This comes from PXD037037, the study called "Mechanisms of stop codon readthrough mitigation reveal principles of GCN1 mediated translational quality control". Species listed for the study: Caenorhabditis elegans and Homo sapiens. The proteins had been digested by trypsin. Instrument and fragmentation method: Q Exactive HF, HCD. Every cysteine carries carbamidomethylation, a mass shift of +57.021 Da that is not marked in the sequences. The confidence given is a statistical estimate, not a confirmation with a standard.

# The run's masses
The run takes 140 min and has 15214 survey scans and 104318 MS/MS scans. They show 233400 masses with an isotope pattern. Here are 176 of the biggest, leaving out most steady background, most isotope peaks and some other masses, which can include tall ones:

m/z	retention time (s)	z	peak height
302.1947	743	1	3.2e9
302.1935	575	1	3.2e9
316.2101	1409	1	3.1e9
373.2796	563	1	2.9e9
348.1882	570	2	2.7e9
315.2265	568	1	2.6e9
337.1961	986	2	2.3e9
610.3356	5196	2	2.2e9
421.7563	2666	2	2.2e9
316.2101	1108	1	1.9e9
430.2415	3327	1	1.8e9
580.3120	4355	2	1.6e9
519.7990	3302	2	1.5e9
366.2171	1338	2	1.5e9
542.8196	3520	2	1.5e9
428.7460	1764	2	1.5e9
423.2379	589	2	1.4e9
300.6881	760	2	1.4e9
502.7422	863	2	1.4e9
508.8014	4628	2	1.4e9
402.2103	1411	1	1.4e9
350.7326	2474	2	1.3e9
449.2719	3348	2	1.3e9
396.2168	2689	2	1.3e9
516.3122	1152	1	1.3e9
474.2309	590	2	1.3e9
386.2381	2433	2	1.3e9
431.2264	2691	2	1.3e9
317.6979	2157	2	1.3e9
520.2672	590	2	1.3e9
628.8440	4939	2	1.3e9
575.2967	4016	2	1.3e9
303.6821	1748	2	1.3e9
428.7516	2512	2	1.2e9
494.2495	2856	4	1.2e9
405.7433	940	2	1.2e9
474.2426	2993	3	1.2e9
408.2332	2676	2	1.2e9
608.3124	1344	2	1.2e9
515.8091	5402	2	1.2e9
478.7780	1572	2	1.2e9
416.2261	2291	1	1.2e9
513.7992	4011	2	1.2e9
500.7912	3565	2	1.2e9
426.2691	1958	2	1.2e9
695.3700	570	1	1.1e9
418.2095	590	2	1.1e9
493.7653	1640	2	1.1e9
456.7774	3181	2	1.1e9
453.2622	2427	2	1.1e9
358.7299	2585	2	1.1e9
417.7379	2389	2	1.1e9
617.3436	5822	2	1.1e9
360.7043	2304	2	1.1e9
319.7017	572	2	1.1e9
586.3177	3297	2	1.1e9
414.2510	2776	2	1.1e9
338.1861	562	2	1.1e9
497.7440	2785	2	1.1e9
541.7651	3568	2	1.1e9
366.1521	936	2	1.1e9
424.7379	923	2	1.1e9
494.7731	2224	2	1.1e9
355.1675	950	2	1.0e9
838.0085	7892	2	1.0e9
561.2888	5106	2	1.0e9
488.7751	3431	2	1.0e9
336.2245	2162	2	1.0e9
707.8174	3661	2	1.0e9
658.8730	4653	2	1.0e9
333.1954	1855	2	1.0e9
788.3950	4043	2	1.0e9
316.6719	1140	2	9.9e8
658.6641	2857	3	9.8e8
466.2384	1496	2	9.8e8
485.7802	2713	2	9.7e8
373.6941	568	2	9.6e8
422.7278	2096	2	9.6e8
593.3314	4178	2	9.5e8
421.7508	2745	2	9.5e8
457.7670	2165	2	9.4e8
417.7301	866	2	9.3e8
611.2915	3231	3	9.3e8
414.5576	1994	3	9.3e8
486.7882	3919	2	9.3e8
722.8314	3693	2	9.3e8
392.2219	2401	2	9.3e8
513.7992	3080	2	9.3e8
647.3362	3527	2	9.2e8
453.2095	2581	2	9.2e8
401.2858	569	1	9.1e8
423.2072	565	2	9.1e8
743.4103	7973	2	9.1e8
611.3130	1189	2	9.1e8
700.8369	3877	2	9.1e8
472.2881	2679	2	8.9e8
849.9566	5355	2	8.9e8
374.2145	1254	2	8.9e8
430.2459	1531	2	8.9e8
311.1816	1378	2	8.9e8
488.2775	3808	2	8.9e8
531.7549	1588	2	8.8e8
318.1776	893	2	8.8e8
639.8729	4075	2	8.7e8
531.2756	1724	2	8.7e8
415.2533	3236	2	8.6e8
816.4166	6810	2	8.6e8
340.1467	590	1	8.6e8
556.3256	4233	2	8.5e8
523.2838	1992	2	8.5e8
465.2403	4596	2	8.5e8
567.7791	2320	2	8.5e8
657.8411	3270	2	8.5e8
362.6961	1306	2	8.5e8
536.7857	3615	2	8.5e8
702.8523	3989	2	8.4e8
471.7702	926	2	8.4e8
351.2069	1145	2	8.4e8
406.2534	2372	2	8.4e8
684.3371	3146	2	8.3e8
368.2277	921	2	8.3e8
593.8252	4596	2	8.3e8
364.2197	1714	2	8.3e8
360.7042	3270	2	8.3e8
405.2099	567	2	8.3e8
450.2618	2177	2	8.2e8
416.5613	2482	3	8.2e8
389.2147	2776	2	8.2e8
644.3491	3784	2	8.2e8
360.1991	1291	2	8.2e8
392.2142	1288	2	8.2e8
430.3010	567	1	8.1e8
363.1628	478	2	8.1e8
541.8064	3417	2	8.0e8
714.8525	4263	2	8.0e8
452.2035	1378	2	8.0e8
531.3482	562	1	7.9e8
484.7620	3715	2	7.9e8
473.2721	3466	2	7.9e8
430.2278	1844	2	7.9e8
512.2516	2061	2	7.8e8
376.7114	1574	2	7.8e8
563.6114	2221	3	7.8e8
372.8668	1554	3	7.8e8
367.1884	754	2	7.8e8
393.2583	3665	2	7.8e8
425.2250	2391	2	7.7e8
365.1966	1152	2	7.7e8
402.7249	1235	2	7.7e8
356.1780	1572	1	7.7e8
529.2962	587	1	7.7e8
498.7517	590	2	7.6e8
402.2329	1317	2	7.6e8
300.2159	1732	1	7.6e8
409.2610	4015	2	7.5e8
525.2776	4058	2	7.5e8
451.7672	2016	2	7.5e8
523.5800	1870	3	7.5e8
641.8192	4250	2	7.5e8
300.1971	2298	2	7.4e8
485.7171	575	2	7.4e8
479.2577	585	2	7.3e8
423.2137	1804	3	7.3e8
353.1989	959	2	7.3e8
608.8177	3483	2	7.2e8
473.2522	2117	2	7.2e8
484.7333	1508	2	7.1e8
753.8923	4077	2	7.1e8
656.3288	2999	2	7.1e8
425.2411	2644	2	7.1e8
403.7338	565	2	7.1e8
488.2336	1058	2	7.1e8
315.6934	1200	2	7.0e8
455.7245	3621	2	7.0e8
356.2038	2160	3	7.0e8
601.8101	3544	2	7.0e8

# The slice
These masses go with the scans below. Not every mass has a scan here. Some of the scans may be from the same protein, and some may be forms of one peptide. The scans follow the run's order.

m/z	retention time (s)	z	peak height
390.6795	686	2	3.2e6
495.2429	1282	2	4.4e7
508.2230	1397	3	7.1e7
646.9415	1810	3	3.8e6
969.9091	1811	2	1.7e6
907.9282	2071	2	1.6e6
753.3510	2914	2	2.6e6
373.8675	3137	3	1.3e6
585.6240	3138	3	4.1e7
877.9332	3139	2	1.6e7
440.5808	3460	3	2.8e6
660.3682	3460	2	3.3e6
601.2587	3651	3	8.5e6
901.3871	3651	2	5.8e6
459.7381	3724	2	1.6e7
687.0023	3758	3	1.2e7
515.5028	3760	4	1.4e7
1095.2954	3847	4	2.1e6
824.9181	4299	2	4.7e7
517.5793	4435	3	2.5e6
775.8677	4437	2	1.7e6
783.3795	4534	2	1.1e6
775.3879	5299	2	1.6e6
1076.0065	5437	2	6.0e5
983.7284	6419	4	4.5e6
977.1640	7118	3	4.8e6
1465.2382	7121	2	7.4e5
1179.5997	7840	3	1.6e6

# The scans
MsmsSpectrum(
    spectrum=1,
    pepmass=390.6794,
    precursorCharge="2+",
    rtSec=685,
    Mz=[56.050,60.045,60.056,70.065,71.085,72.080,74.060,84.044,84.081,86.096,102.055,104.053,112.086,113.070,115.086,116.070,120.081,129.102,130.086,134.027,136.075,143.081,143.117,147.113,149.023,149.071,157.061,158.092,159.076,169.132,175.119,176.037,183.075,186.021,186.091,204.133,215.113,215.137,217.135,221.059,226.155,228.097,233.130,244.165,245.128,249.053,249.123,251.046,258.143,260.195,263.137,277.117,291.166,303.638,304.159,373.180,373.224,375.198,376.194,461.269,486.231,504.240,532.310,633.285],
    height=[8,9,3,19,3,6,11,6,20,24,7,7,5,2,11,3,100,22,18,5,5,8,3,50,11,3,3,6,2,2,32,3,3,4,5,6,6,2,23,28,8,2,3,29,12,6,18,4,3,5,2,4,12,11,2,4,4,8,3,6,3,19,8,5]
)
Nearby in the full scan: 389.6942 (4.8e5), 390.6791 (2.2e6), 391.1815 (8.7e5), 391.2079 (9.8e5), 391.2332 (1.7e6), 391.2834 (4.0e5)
Identified fragments: -
Possible peptides: no reliable match

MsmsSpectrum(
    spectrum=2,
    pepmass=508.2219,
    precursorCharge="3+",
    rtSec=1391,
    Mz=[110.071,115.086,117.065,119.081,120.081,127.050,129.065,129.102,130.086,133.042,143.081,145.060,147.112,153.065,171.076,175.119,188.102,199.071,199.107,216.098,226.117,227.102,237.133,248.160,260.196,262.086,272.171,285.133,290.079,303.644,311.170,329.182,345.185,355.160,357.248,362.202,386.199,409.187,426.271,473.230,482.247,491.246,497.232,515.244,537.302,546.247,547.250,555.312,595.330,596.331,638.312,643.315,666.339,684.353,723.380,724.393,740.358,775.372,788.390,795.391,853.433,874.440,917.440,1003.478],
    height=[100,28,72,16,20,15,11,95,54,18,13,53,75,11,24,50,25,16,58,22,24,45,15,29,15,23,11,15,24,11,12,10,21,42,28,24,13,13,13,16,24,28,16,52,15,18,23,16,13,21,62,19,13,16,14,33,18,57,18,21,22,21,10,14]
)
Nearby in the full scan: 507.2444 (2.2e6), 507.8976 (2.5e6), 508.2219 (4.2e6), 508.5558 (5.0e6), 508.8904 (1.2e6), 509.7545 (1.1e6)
Identified fragments:
147.112: y1
248.160: y2
362.202: y3
491.246: y4
638.312: y5
775.372: y6
874.440: y7
1003.478: y8
145.060: b2
129.102: y1-H2O
130.086: y1-NH3
473.230: y4-H2O
127.050: b2-H2O
117.065: a2
110.071: immonium H
120.081: immonium F
133.042: immonium C(cam)
Possible peptides:
#1 GSNTCEVHFENTK (almost certain)

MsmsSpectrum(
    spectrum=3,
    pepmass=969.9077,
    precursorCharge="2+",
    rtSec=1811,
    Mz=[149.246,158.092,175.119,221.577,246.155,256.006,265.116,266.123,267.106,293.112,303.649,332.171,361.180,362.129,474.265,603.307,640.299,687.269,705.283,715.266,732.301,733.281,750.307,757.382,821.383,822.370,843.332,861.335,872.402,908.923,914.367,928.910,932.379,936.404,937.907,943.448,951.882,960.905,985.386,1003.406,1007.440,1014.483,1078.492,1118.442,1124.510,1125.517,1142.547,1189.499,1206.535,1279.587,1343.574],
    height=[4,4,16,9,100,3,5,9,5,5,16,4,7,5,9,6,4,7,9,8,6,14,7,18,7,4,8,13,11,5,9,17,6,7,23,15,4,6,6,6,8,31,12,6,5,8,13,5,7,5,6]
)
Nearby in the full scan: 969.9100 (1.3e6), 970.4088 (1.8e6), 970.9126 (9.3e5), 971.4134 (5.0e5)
Identified fragments:
175.119: y1
246.155: y2
361.180: y3
474.265: y4
603.307: y5
821.383: y7
936.404: y8
1007.440: y9
1078.492: y10
1206.535: y11
1343.574: y12
293.112: b2
733.281: b6
861.335: b7
932.379: b8
1003.406: b9
1118.442: b10
158.092: y1-NH3
757.382: y7-CH4SO
943.448: y9-CH4SO
1014.483: y10-CH4SO
1142.547: y11-CH4SO
1189.499: y11-NH3
362.129: b3-H2O
715.266: b6-H2O
843.332: b7-H2O
914.367: b8-H2O
985.386: b9-H2O
265.116: a2
705.283: a6
937.907: p-CH4SO^2
960.905: p-H2O^2
266.123: internal HQ
267.106: internal EH
Possible peptides:
#1 EYSSEHQAADM[Oxidation]AEIDAR (almost certain)

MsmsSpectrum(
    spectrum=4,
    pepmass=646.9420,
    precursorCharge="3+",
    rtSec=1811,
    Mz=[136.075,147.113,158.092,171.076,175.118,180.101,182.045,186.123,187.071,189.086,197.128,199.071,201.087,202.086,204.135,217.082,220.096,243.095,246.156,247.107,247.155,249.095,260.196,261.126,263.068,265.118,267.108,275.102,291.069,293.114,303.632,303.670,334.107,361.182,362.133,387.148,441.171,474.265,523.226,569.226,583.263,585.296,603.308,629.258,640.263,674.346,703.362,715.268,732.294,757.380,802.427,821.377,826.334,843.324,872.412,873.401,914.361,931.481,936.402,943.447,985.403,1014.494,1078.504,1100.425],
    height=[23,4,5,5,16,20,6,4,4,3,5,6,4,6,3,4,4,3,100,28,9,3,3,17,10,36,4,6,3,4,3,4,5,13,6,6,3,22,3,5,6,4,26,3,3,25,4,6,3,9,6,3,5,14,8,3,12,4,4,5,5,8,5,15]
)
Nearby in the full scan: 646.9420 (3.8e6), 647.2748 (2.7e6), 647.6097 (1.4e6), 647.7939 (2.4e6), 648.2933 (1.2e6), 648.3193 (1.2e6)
Same neutral mass as scan 3, in a different charge state and at about the same time. Recurring here: scan 3's b2, y1, y2, y3, y4, y5, y7 and y8.
Identified fragments:
175.118: y1
246.156: y2
361.182: y3
474.265: y4
603.308: y5
674.346: y6
821.377: y7
936.402: y8
293.114: b2
158.092: y1-NH3
585.296: y5-H2O
757.380: y7-CH4SO
872.412: y8-CH4SO
943.447: y9-CH4SO
275.102: b2-H2O
362.133: b3-H2O
715.268: b6-H2O
843.324: b7-H2O
914.361: b8-H2O
985.403: b9-H2O
1100.425: b10-H2O
265.118: a2
187.071: internal AD
189.086: internal SE-CO
199.071: internal SE-H2O
201.087: internal AE
217.082: internal SE
249.095: internal EH-H2O
263.068: internal DM[Oxidation]
267.108: internal EH
334.107: internal ADM[Oxidation]
441.171: internal SSEH
136.075: immonium Y
Possible peptides:
#1 EYSSEHQAADM[Oxidation]AEIDAR (almost certain)

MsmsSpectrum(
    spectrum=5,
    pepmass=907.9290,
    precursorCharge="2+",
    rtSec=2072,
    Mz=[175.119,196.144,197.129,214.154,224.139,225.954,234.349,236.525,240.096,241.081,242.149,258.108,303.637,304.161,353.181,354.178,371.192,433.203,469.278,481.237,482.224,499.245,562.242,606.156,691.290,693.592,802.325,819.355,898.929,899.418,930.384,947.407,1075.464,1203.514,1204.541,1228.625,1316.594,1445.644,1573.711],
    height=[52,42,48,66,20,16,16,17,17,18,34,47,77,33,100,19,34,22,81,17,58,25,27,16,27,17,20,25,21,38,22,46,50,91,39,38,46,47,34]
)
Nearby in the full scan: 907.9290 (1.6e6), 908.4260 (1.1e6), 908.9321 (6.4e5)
Identified fragments:
175.119: y1
304.161: y2
433.203: y3
562.242: y4
691.290: y5
819.355: y6
947.407: y7
1075.464: y8
1203.514: y9
1316.594: y10
1445.644: y11
1573.711: y12
242.149: b2
499.245: b4
802.325: y6-NH3
930.384: y7-NH3
224.139: b2-H2O
353.181: b3-NH3
481.237: b4-H2O
482.224: b4-NH3
214.154: a2
898.929: p-H2O^2
899.418: p-NH3^2
240.096: internal QE-H2O
258.108: internal QE
371.192: internal LQE
Possible peptides:
#1 QLQELQQQQEEEER (almost certain)

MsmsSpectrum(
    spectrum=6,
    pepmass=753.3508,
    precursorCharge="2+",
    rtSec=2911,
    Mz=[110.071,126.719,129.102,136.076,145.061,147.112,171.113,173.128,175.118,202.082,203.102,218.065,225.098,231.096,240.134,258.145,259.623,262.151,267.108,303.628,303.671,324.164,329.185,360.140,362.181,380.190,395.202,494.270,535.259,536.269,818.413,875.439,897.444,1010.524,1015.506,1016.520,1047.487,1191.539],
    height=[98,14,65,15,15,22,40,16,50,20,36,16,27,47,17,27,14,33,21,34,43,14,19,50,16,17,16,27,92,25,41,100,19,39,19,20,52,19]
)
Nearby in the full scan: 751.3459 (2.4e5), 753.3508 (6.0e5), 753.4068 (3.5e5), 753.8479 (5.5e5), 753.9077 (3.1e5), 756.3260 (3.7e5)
Identified fragments:
175.118: y1
262.151: y2
535.259: y4
818.413: y7
875.439: y8
1047.487: y10
1191.539: y12
171.113: b2
258.145: b3
240.134: b3-H2O
202.082: internal GSG
Possible peptides:
#1 LGSGGSGDGPSVSWSR (almost certain)
Another precursor seems to contribute: GISHVIVDEIHER, charge 2, m/z 752.40; its peaks: b4 395.202, b5 494.270, y7 897.444, y8 1010.524

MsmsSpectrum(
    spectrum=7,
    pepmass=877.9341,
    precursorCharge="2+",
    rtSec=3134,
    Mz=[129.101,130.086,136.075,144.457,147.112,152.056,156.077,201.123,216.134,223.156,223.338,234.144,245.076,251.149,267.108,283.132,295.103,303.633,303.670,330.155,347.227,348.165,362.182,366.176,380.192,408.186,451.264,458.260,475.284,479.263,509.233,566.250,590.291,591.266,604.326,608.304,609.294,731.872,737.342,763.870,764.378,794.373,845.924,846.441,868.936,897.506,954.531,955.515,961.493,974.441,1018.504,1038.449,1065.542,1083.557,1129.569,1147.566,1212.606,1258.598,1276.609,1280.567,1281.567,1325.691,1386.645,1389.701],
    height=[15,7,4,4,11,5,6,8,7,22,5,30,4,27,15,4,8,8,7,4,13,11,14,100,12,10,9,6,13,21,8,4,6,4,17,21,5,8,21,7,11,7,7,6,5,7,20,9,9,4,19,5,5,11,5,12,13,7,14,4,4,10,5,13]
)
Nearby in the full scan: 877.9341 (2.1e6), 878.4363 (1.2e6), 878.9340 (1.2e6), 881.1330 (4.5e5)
Identified fragments:
147.112: y1
234.144: y2
347.227: y3
475.284: y4
604.326: y5
961.493: y8
1018.504: y9
1147.566: y10
1276.609: y11
1389.701: y12
763.870: y13^2
366.176: b3
479.263: b4
608.304: b5
737.342: b6
794.373: b7
1038.449: b9
1280.567: b11
129.101: y1-H2O
130.086: y1-NH3
216.134: y2-H2O
458.260: y4-NH3
846.441: y7-H2O
897.506: y8-CH4SO
1083.557: y10-CH4SO
1129.569: y10-H2O
1212.606: y11-CH4SO
1258.598: y11-H2O
1325.691: y12-CH4SO
731.872: y13-CH4SO^2
348.165: b3-H2O
590.291: b5-H2O
201.123: a2
451.264: a4
868.936: p-H2O^2
223.156: internal HL-CO
251.149: internal HL
267.108: internal EH
362.182: internal EHL-H2O
380.192: internal EHL
509.233: internal EHLE
764.378: y13^2 iso1
1281.567: b11 iso1
Possible peptides:
#1 VEHLEEGPM[Oxidation]IEQLSK (almost certain)

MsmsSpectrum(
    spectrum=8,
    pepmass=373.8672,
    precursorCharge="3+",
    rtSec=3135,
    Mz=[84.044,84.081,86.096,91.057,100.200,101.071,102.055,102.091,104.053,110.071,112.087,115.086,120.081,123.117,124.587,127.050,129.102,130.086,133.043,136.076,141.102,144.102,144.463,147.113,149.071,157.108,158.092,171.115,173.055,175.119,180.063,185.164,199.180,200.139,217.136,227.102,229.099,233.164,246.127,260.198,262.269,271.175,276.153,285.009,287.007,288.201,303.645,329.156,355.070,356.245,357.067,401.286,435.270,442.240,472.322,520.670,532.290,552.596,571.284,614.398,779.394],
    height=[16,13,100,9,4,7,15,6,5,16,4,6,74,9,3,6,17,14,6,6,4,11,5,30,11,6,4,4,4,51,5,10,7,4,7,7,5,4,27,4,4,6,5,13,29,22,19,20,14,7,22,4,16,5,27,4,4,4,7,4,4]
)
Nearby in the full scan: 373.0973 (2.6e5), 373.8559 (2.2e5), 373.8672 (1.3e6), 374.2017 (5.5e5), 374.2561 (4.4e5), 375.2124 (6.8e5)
Identified fragments:
175.119: y1
288.201: y2
435.270: y3
173.055: b2
329.156: b3
442.240: b4
571.284: b5
157.108: y1-H2O
158.092: y1-NH3
271.175: y2-NH3
532.290: y4-NH3
84.044: immonium E-H2O
86.096: immonium L/I
102.055: immonium E
112.087: immonium R-NH3
120.081: immonium F
Possible peptides:
#1 GDRLENFLR (almost certain)

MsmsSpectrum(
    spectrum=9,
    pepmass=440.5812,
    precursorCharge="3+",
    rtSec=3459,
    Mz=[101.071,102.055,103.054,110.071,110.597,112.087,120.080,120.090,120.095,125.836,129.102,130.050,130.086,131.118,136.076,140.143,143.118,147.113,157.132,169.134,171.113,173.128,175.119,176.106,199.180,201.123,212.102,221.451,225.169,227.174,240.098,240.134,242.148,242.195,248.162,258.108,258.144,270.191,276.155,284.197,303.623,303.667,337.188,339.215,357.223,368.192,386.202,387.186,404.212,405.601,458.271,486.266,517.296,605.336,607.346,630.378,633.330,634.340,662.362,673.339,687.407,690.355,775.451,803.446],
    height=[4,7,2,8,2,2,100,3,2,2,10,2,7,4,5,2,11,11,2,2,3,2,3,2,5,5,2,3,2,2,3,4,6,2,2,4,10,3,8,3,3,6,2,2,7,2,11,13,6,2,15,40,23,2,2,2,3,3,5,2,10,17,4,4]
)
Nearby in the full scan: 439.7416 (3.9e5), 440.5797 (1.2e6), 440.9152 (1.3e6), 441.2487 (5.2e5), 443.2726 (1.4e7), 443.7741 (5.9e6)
Identified fragments:
147.113: y1
276.155: y2
404.212: y3
517.296: y4
630.378: y5
687.407: y6
270.191: b2
357.223: b3
486.266: b4
633.330: b5
690.355: b6
803.446: b7
129.102: y1-H2O
130.086: y1-NH3
258.144: y2-H2O
386.202: y3-H2O
387.186: y3-NH3
339.215: b3-H2O
242.195: a2
458.271: a4
605.336: a5
662.362: a6
143.118: internal GL-CO
171.113: internal GL
173.128: internal LS-CO
199.180: internal LI-CO
201.123: internal LS
227.174: internal LI
240.098: internal QE-H2O
242.148: internal IQ
258.108: internal QE
284.197: internal GLI
101.071: immonium Q
102.055: immonium E
112.087: immonium R-NH3
120.080: immonium F
Possible peptides:
#1 RLSEFGLIQEK (almost certain)

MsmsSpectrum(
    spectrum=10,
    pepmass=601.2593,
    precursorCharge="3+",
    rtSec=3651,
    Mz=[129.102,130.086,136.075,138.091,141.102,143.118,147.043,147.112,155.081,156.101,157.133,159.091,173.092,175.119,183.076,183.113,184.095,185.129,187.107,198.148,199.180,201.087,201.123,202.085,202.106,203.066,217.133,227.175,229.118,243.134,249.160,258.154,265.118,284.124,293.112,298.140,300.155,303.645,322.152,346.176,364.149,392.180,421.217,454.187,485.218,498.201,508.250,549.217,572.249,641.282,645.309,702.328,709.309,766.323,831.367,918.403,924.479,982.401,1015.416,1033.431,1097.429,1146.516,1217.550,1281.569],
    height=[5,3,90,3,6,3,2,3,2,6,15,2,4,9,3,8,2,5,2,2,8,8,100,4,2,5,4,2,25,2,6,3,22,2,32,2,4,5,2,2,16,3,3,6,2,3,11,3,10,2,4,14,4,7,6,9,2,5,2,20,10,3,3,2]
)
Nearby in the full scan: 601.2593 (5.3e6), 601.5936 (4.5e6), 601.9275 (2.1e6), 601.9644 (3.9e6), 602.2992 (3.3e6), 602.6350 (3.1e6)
Identified fragments:
175.119: y1
322.152: y2
485.218: y3
572.249: y4
709.309: y5
766.323: y6
982.401: y8
1097.429: y9
549.217: y9^2
1281.569: y11
641.282: y11^2
229.118: b2
392.180: b3
258.154: y2-CH4SO
421.217: y3-CH4SO
508.250: y4-CH4SO
645.309: y5-CH4SO
702.328: y6-CH4SO
831.367: y7-CH4SO
918.403: y8-CH4SO
1033.431: y9-CH4SO
1146.516: y10-CH4SO
1217.550: y11-CH4SO
201.123: a2
157.133: internal AI-CO
173.092: internal EA-CO
183.076: internal EA-H2O
185.129: internal AI
201.087: internal EA
203.066: internal DS
265.118: internal YE-CO
293.112: internal YE
300.155: internal AID
364.149: internal YEA
136.075: immonium Y
Possible peptides:
#1 DLYEAIDSEGHSYM[Oxidation]R (almost certain)

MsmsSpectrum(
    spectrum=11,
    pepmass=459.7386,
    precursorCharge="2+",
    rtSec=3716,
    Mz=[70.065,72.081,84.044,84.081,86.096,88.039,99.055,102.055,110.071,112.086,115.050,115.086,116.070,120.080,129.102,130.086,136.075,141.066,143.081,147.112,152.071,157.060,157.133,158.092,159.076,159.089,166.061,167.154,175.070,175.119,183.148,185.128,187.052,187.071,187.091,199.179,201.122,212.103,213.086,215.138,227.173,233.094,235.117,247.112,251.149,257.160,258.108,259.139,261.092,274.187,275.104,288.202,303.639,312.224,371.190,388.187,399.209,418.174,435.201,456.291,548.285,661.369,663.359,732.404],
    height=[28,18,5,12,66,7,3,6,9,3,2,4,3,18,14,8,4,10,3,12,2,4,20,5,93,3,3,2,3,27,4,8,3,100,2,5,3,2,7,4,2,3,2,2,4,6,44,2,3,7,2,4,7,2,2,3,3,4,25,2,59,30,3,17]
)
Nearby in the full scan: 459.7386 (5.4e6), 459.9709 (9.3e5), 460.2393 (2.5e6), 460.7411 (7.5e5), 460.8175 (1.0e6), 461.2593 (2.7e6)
Identified fragments: -
Possible peptides: none found

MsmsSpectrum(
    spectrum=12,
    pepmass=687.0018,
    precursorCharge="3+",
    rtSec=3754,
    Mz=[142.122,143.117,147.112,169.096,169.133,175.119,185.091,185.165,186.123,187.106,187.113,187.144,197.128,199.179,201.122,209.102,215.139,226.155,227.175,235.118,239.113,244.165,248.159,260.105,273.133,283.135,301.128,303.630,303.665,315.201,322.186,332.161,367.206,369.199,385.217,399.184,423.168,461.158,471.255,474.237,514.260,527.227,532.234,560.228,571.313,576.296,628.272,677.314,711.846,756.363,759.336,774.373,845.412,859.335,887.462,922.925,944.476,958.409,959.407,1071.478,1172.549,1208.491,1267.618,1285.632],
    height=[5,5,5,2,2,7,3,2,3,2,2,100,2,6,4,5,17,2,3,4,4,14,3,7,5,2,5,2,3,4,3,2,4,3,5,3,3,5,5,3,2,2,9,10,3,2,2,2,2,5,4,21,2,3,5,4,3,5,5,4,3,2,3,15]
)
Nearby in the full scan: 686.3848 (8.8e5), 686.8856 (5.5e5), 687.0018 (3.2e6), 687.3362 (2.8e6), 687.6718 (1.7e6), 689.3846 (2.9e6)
Identified fragments:
147.112: y1
248.159: y2
385.217: y3
514.260: y4
677.314: y5
887.462: y7
711.846: y12^2
922.925: y15^2
215.139: b2
474.237: b4
774.373: b6
1172.549: b10
1285.632: b11
367.206: y3-H2O
197.128: b2-H2O
756.363: b6-H2O
1267.618: b11-H2O
187.144: a2
169.096: internal SV-H2O
185.091: internal PS
187.106: internal SV
235.118: internal HP
239.113: internal HT
260.105: internal VC
273.133: internal YH-CO
301.128: internal YH
399.184: internal PSVD
423.168: internal VCY
461.158: internal CYH
527.227: internal PYEH
560.228: internal VCYH
628.272: internal PYEHT
Possible peptides:
#1 TIVCYHPSVDIPYEHTK (almost certain)

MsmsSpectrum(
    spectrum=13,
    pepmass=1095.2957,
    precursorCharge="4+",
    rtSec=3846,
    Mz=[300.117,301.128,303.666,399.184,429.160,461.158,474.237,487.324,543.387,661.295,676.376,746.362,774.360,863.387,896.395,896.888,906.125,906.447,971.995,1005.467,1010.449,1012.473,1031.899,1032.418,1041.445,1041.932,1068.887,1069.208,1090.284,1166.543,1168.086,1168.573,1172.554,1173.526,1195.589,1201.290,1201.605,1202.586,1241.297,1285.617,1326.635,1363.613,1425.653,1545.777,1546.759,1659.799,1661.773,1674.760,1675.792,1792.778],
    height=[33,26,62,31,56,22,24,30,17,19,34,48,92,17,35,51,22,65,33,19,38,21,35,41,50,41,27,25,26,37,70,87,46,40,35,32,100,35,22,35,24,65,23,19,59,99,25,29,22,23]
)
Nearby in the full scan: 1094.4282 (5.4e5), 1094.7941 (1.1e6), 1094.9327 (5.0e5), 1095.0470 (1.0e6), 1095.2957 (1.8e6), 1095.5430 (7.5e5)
Identified fragments:
487.324: y4
1326.635: y11
1659.799: y14
1168.086: y20^2
1545.777: y26^2
1201.290: y31^3
474.237: b4
774.360: b6
1172.554: b10
1285.617: b11
1674.760: b14
906.125: b23^3
1012.473: b17-NH3^2
746.362: a6
1090.284: p-NH3^4
399.184: internal PSVD
461.158: internal CYH
676.376: internal PIPRPD
Possible peptides:
#1 TIVCYHPSVDIPYEHTKPIPRPDPVHNNEETHDQVLK with an M+3 precursor (highly likely)

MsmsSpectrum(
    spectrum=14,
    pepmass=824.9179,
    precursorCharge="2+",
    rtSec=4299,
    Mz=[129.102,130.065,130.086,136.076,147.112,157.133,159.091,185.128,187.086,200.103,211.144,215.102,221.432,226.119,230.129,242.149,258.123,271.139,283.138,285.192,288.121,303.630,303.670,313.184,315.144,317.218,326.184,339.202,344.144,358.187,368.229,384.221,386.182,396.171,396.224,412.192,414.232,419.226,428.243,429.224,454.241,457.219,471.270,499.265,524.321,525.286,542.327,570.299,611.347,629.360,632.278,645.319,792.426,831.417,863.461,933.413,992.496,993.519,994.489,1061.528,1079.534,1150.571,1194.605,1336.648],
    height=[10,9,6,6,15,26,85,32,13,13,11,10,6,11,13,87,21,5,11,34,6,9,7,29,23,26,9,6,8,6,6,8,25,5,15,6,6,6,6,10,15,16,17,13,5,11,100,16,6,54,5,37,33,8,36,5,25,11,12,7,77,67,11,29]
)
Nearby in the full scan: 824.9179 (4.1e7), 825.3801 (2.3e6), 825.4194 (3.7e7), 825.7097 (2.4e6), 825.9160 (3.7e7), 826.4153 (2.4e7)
Identified fragments:
147.112: y1
317.218: y3
542.327: y5
629.360: y6
792.426: y7
863.461: y8
992.496: y9
1079.534: y10
1150.571: y11
1336.648: y12
185.128: b2
242.149: b3
313.184: b4
499.265: b5
570.299: b6
129.102: y1-H2O
130.086: y1-NH3
611.347: y6-H2O
1061.528: y10-H2O
157.133: a2
285.192: a4
471.270: a5
200.103: internal AGA
226.119: internal PQ
230.129: internal AW-CO
258.123: internal AW
283.138: internal PQG
288.121: internal ASE
315.144: internal GAW
386.182: internal AGAW
396.224: internal PQGL
136.076: immonium Y
159.091: immonium W
Possible peptides:
#1 LAGAWASEAYSPQGLK (almost certain)

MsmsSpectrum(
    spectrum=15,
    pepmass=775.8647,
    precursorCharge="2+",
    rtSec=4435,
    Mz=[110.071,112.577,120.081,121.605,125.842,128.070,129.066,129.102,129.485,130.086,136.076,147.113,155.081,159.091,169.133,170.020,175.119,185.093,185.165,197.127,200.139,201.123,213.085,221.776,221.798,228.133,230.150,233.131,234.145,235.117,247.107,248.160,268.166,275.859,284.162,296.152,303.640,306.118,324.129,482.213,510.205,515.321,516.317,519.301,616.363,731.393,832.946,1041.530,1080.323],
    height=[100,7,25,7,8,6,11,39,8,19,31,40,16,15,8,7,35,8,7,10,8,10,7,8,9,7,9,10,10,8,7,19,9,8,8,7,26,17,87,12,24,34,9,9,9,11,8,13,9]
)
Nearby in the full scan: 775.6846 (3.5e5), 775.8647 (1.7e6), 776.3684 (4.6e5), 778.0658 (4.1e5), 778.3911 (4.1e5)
Identified fragments:
147.113: y1
248.160: y2
515.321: y5
616.363: y6
731.393: y7
1041.530: y9
324.129: b3
510.205: b4
129.102: y1-H2O
130.086: y1-NH3
230.150: y2-H2O
306.118: b3-H2O
482.213: a4
155.081: internal PG
268.166: internal PGI
110.071: immonium H
120.081: immonium F
136.076: immonium Y
159.091: immonium W
Possible peptides:
#1 DAHWFYDTPGITK (almost certain)

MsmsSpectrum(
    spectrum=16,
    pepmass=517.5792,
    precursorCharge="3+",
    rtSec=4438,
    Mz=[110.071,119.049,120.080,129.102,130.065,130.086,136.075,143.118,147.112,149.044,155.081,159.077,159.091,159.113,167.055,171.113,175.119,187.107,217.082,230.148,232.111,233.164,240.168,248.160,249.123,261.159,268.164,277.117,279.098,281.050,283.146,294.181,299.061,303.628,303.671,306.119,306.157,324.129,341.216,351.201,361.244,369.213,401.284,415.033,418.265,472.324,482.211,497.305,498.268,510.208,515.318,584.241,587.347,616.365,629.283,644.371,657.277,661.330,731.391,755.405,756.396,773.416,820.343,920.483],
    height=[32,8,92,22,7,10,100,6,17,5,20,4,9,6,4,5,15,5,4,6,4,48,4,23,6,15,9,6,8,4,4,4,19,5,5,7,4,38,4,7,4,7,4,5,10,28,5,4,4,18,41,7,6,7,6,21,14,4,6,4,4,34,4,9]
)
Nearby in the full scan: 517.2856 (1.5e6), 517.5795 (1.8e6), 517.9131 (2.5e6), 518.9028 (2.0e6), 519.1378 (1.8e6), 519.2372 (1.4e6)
Same neutral mass as scan 15, at another charge and at about the same time. Recurring here: scan 15's b3, b4, y1, y2, y5, y6 and y7.
Identified fragments:
147.112: y1
248.160: y2
361.244: y3
418.265: y4
515.318: y5
616.365: y6
731.391: y7
324.129: b3
510.208: b4
657.277: b5
820.343: b6
129.102: y1-H2O
130.086: y1-NH3
230.148: y2-H2O
497.305: y5-H2O
306.119: b3-H2O
159.077: a2
482.211: a4
629.283: a5
143.118: internal GI-CO
155.081: internal PG
171.113: internal GI
217.082: internal DT
268.164: internal PGI
279.098: internal YD
369.213: internal TPGI
110.071: immonium H
120.080: immonium F
136.075: immonium Y
159.091: immonium W
Possible peptides:
#1 DAHWFYDTPGITK (almost certain)

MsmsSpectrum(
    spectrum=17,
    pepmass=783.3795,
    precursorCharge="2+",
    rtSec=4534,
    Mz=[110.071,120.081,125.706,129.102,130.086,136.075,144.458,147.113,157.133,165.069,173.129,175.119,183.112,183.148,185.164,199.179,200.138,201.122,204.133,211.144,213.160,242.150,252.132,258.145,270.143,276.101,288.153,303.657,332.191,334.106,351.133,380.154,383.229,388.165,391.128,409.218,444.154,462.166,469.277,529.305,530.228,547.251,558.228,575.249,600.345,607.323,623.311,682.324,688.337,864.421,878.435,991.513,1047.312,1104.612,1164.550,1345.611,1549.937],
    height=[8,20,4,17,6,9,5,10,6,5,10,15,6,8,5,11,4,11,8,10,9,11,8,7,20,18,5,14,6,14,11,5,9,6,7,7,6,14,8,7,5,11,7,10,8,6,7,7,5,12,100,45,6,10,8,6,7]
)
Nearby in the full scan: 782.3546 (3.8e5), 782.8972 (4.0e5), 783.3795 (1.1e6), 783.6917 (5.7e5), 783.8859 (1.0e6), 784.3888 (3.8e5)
Identified fragments:
175.119: y1
409.218: y3
682.324: y6
878.435: y8
991.513: y9
1104.612: y10
334.106: b3
462.166: b4
575.249: b5
688.337: b6
444.154: b4-H2O
558.228: b5-NH3
547.251: a5
183.148: internal LP-CO
211.144: internal LP
242.150: internal QI
276.101: internal M[Oxidation]Q
391.128: internal DM[Oxidation]Q
120.081: immonium F
Possible peptides:
#1 ADM[Oxidation]QILPVSGEFSR (almost certain)

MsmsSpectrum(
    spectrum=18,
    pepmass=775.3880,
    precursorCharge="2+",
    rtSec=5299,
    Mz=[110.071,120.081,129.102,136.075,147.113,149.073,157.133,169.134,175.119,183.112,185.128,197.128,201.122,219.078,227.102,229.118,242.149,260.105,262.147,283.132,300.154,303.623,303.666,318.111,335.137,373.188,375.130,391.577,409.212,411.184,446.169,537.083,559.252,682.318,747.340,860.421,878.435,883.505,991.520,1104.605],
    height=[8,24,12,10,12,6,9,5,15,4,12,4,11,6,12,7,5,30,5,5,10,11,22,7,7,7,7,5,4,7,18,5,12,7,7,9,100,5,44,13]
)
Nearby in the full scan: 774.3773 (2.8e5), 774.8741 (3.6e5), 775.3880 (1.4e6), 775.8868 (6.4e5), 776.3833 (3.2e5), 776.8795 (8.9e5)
Against scan 17, the neutral mass is about 15.98 Da lighter. Shared peaks include that scan's y1, y6, y8, y9 and y10. Moved by the same mass: that scan's b5 to 559.252.
Identified fragments:
175.119: y1
262.147: y2
682.318: y6
878.435: y8
991.520: y9
1104.605: y10
318.111: b3
446.169: b4
559.252: b5
860.421: y8-H2O
169.134: internal PV-CO
197.128: internal PV
242.149: internal QI
260.105: internal MQ
373.188: internal MQI
375.130: internal DMQ
120.081: immonium F
Possible peptides:
#1 ADMQILPVSGEFSR (almost certain)

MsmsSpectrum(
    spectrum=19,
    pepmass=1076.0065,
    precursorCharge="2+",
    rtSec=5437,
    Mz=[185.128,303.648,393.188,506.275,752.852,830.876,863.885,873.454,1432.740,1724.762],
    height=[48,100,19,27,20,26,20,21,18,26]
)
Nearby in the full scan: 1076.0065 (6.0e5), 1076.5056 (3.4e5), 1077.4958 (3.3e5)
Identified fragments:
393.188: y3
506.275: y4
873.454: y9
1724.762: y16
185.128: b2
Possible peptides:
#1 LALEPGENFCM[Oxidation]GGPGVIMSR (more likely than not)
#2 LALEP[Oxidation]GENFCMGGPGVIMSR (less likely)

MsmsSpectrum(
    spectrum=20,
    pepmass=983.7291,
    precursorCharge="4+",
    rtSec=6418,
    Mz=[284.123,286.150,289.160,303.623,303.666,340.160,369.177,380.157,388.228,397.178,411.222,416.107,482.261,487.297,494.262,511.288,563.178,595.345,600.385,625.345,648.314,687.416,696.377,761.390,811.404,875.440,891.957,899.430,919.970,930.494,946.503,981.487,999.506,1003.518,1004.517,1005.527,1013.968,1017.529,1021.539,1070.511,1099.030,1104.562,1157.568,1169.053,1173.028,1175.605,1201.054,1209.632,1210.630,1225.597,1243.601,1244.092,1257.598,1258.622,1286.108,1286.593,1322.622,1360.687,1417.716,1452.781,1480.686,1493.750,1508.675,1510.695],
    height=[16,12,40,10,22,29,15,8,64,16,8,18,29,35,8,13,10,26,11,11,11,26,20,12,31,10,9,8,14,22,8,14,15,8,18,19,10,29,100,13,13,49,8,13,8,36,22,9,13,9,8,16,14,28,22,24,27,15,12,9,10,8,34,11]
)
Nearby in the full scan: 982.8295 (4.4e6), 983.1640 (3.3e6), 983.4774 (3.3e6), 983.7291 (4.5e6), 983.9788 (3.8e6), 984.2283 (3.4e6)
Identified fragments:
289.160: y2
388.228: y3
487.297: y4
600.385: y5
687.416: y6
930.494: y8
1017.529: y9
1104.562: y10
1175.605: y11
1322.622: y12
899.430: b16^2
999.506: y9-H2O
1157.568: y11-H2O
1417.716: y13-H2O
369.177: internal DGPV
411.222: internal PIAE
Possible peptides:
#1 VETSEHFR[Deamidated]IDGPVISESTPIAETIM[Oxidation]ASSNESLVVNR (less likely)

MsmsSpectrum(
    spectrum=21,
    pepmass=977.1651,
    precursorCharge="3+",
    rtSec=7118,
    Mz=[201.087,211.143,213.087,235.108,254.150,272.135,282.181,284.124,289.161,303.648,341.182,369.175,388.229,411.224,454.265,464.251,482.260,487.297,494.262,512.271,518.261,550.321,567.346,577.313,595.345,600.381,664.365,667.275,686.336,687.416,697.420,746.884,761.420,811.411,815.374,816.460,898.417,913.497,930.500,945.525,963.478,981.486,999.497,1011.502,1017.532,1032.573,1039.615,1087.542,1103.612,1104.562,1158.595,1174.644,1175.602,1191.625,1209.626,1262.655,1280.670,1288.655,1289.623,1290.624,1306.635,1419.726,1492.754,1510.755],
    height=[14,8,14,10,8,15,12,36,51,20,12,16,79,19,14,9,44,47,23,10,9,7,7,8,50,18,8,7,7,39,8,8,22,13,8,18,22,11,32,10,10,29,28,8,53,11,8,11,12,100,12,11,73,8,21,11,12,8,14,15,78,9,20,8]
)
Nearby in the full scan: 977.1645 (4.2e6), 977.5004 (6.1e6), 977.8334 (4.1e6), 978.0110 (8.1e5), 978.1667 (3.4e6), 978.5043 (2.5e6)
Identified fragments:
289.161: y2
388.229: y3
487.297: y4
600.381: y5
687.416: y6
816.460: y7
930.500: y8
1017.532: y9
1104.562: y10
1175.602: y11
1306.635: y12
1419.726: y13
482.260: b5
595.345: b6
811.411: b8
999.497: b10
1209.626: b12
1280.670: b13
1510.755: b15
272.135: y2-NH3
1087.542: y10-NH3
1289.623: y12-NH3
464.251: b5-H2O
664.365: b7-H2O
981.486: b10-H2O
1191.625: b12-H2O
1262.655: b13-H2O
1492.754: b15-H2O
454.265: a5
567.346: a6
201.087: internal AE
211.143: internal PI
254.150: internal GPV
282.181: internal PIA
369.175: internal DGPV
411.224: internal PIAE
512.271: internal PIAET
1290.624: y12-NH3 iso1
Possible peptides:
#1 IDGPVISESTPIAETIMASSNESLVVNR (almost certain)

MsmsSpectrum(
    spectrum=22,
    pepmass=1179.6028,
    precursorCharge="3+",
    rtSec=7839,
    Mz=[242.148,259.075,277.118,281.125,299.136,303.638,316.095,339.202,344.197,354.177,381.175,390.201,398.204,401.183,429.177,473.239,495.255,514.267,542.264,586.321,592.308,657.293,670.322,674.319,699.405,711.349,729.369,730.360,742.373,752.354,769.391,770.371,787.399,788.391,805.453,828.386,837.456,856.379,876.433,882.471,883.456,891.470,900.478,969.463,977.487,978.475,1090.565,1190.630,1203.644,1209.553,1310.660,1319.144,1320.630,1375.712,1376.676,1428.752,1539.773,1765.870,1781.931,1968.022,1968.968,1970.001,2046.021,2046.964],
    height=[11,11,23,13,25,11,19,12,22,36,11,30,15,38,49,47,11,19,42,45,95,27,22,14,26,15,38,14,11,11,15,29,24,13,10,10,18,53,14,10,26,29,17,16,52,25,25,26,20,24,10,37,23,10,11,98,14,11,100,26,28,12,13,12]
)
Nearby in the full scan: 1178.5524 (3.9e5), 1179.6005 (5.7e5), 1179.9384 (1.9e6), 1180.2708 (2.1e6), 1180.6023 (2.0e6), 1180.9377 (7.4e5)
Identified fragments:
495.255: y4
592.308: y5
729.369: y6
876.433: y7
977.487: y8
1090.565: y9
1203.644: y10
1428.752: y12
1781.931: y16
891.470: y16^2
1968.022: y18
1190.630: y22^2
1319.144: y24^2
1375.712: y25^2
299.136: b3
398.204: b4
674.319: b6
787.399: b7
900.478: b8
711.349: y6-H2O
1539.773: y13-NH3
281.125: b3-H2O
381.175: b4-NH3
657.293: b6-NH3
769.391: b7-H2O
770.371: b7-NH3
882.471: b8-H2O
883.456: b8-NH3
1310.660: b12-NH3
242.148: internal QL
277.118: internal FE
339.202: internal PQL
344.197: internal PVF
354.177: internal QPQ
390.201: internal FEL
473.239: internal PVFE
586.321: internal PVFEL
670.322: internal PCGIIQ[Deamidated]
699.405: internal PVFELL
Possible peptides:
#1 NSPVFELLPCGIIQ[Deamidated]GEPGAQPQLITFHPSFNK (more likely than not)
#2 NSPVFELLPCGIIQGEPGAQPQLITFHPSFNK with an M+1 precursor (less likely)

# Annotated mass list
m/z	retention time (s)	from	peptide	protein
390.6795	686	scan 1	no label	-
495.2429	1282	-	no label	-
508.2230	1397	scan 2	GSNTCEVHFENTK	ACAD9
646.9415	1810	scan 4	EYSSEHQAADM[Oxidation]AEIDAR	CCDC61
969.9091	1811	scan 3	EYSSEHQAADM[Oxidation]AEIDAR	CCDC61
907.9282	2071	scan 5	QLQELQQQQEEEER	NOA1
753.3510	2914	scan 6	LGSGGSGDGPSVSWSR	CCDC61
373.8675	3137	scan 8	GDRLENFLR	CHSY1
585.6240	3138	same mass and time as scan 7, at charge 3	VEHLEEGPM[Oxidation]IEQLSK	MRPL42
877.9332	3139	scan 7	VEHLEEGPM[Oxidation]IEQLSK	MRPL42
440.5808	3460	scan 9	RLSEFGLIQEK	ACAD9
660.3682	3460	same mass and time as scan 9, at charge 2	RLSEFGLIQEK	ACAD9
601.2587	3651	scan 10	DLYEAIDSEGHSYM[Oxidation]R	SMIM8
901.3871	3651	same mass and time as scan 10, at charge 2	DLYEAIDSEGHSYM[Oxidation]R	SMIM8
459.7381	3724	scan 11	no label	-
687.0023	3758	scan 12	TIVCYHPSVDIPYEHTK	MRPL42
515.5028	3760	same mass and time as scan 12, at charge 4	TIVCYHPSVDIPYEHTK	MRPL42
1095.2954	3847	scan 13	TIVCYHPSVDIPYEHTKPIPRPDPVHNNEETHDQVLK with an M+3 precursor	MRPL42
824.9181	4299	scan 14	LAGAWASEAYSPQGLK	COX7A2L
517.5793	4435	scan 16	DAHWFYDTPGITK	NOA1
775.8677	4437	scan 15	DAHWFYDTPGITK	NOA1
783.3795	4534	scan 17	ADM[Oxidation]QILPVSGEFSR	CHSY1
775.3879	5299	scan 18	ADMQILPVSGEFSR	CHSY1
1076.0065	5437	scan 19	LALEPGENFCM[Oxidation]GGPGVIMSR (site uncertain)	CHSY1
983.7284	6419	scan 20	VETSEHFR[Deamidated]IDGPVISESTPIAETIM[Oxidation]ASSNESLVVNR (only a guess)	TMPO, if the peptide is right
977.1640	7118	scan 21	IDGPVISESTPIAETIMASSNESLVVNR	TMPO
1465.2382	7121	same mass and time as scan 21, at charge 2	IDGPVISESTPIAETIMASSNESLVVNR	TMPO
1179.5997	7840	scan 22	NSPVFELLPCGIIQ[Deamidated]GEPGAQPQLITFHPSFNK (uncertain)	AAAS

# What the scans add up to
- Scans 2 and 9: 2 peptides of Complex I assembly factor ACAD9, mitochondrial (ACAD9, Q9H845, Homo sapiens). These scans cover residues 267-279 and 335-345 of its 621 residues.
- Scans 3, 4 and 6: 2 peptides of Centrosomal protein CCDC61 (CCDC61, Q9Y6R9, Homo sapiens). These scans cover residues 371-386 and 481-497 of its 512 residues.
- Scans 5, 15 and 16: 2 peptides of Nitric oxide-associated protein 1 (NOA1, Q8NC60, Homo sapiens). These scans cover residues 90-103 and 490-502 of its 698 residues.
- Scans 7, 12 and 13: 3 peptides of Large ribosomal subunit protein mL42 (MRPL42, Q9Y6G3, Homo sapiens). These scans cover residues 57-93 and 100-114 of its 142 residues.
- Scans 8, 17, 18 and 19: 3 peptides of Chondroitin sulfate synthase 1 (CHSY1, Q86X52, Homo sapiens). These scans cover residues 178-186, 210-229 and 597-610 of its 802 residues.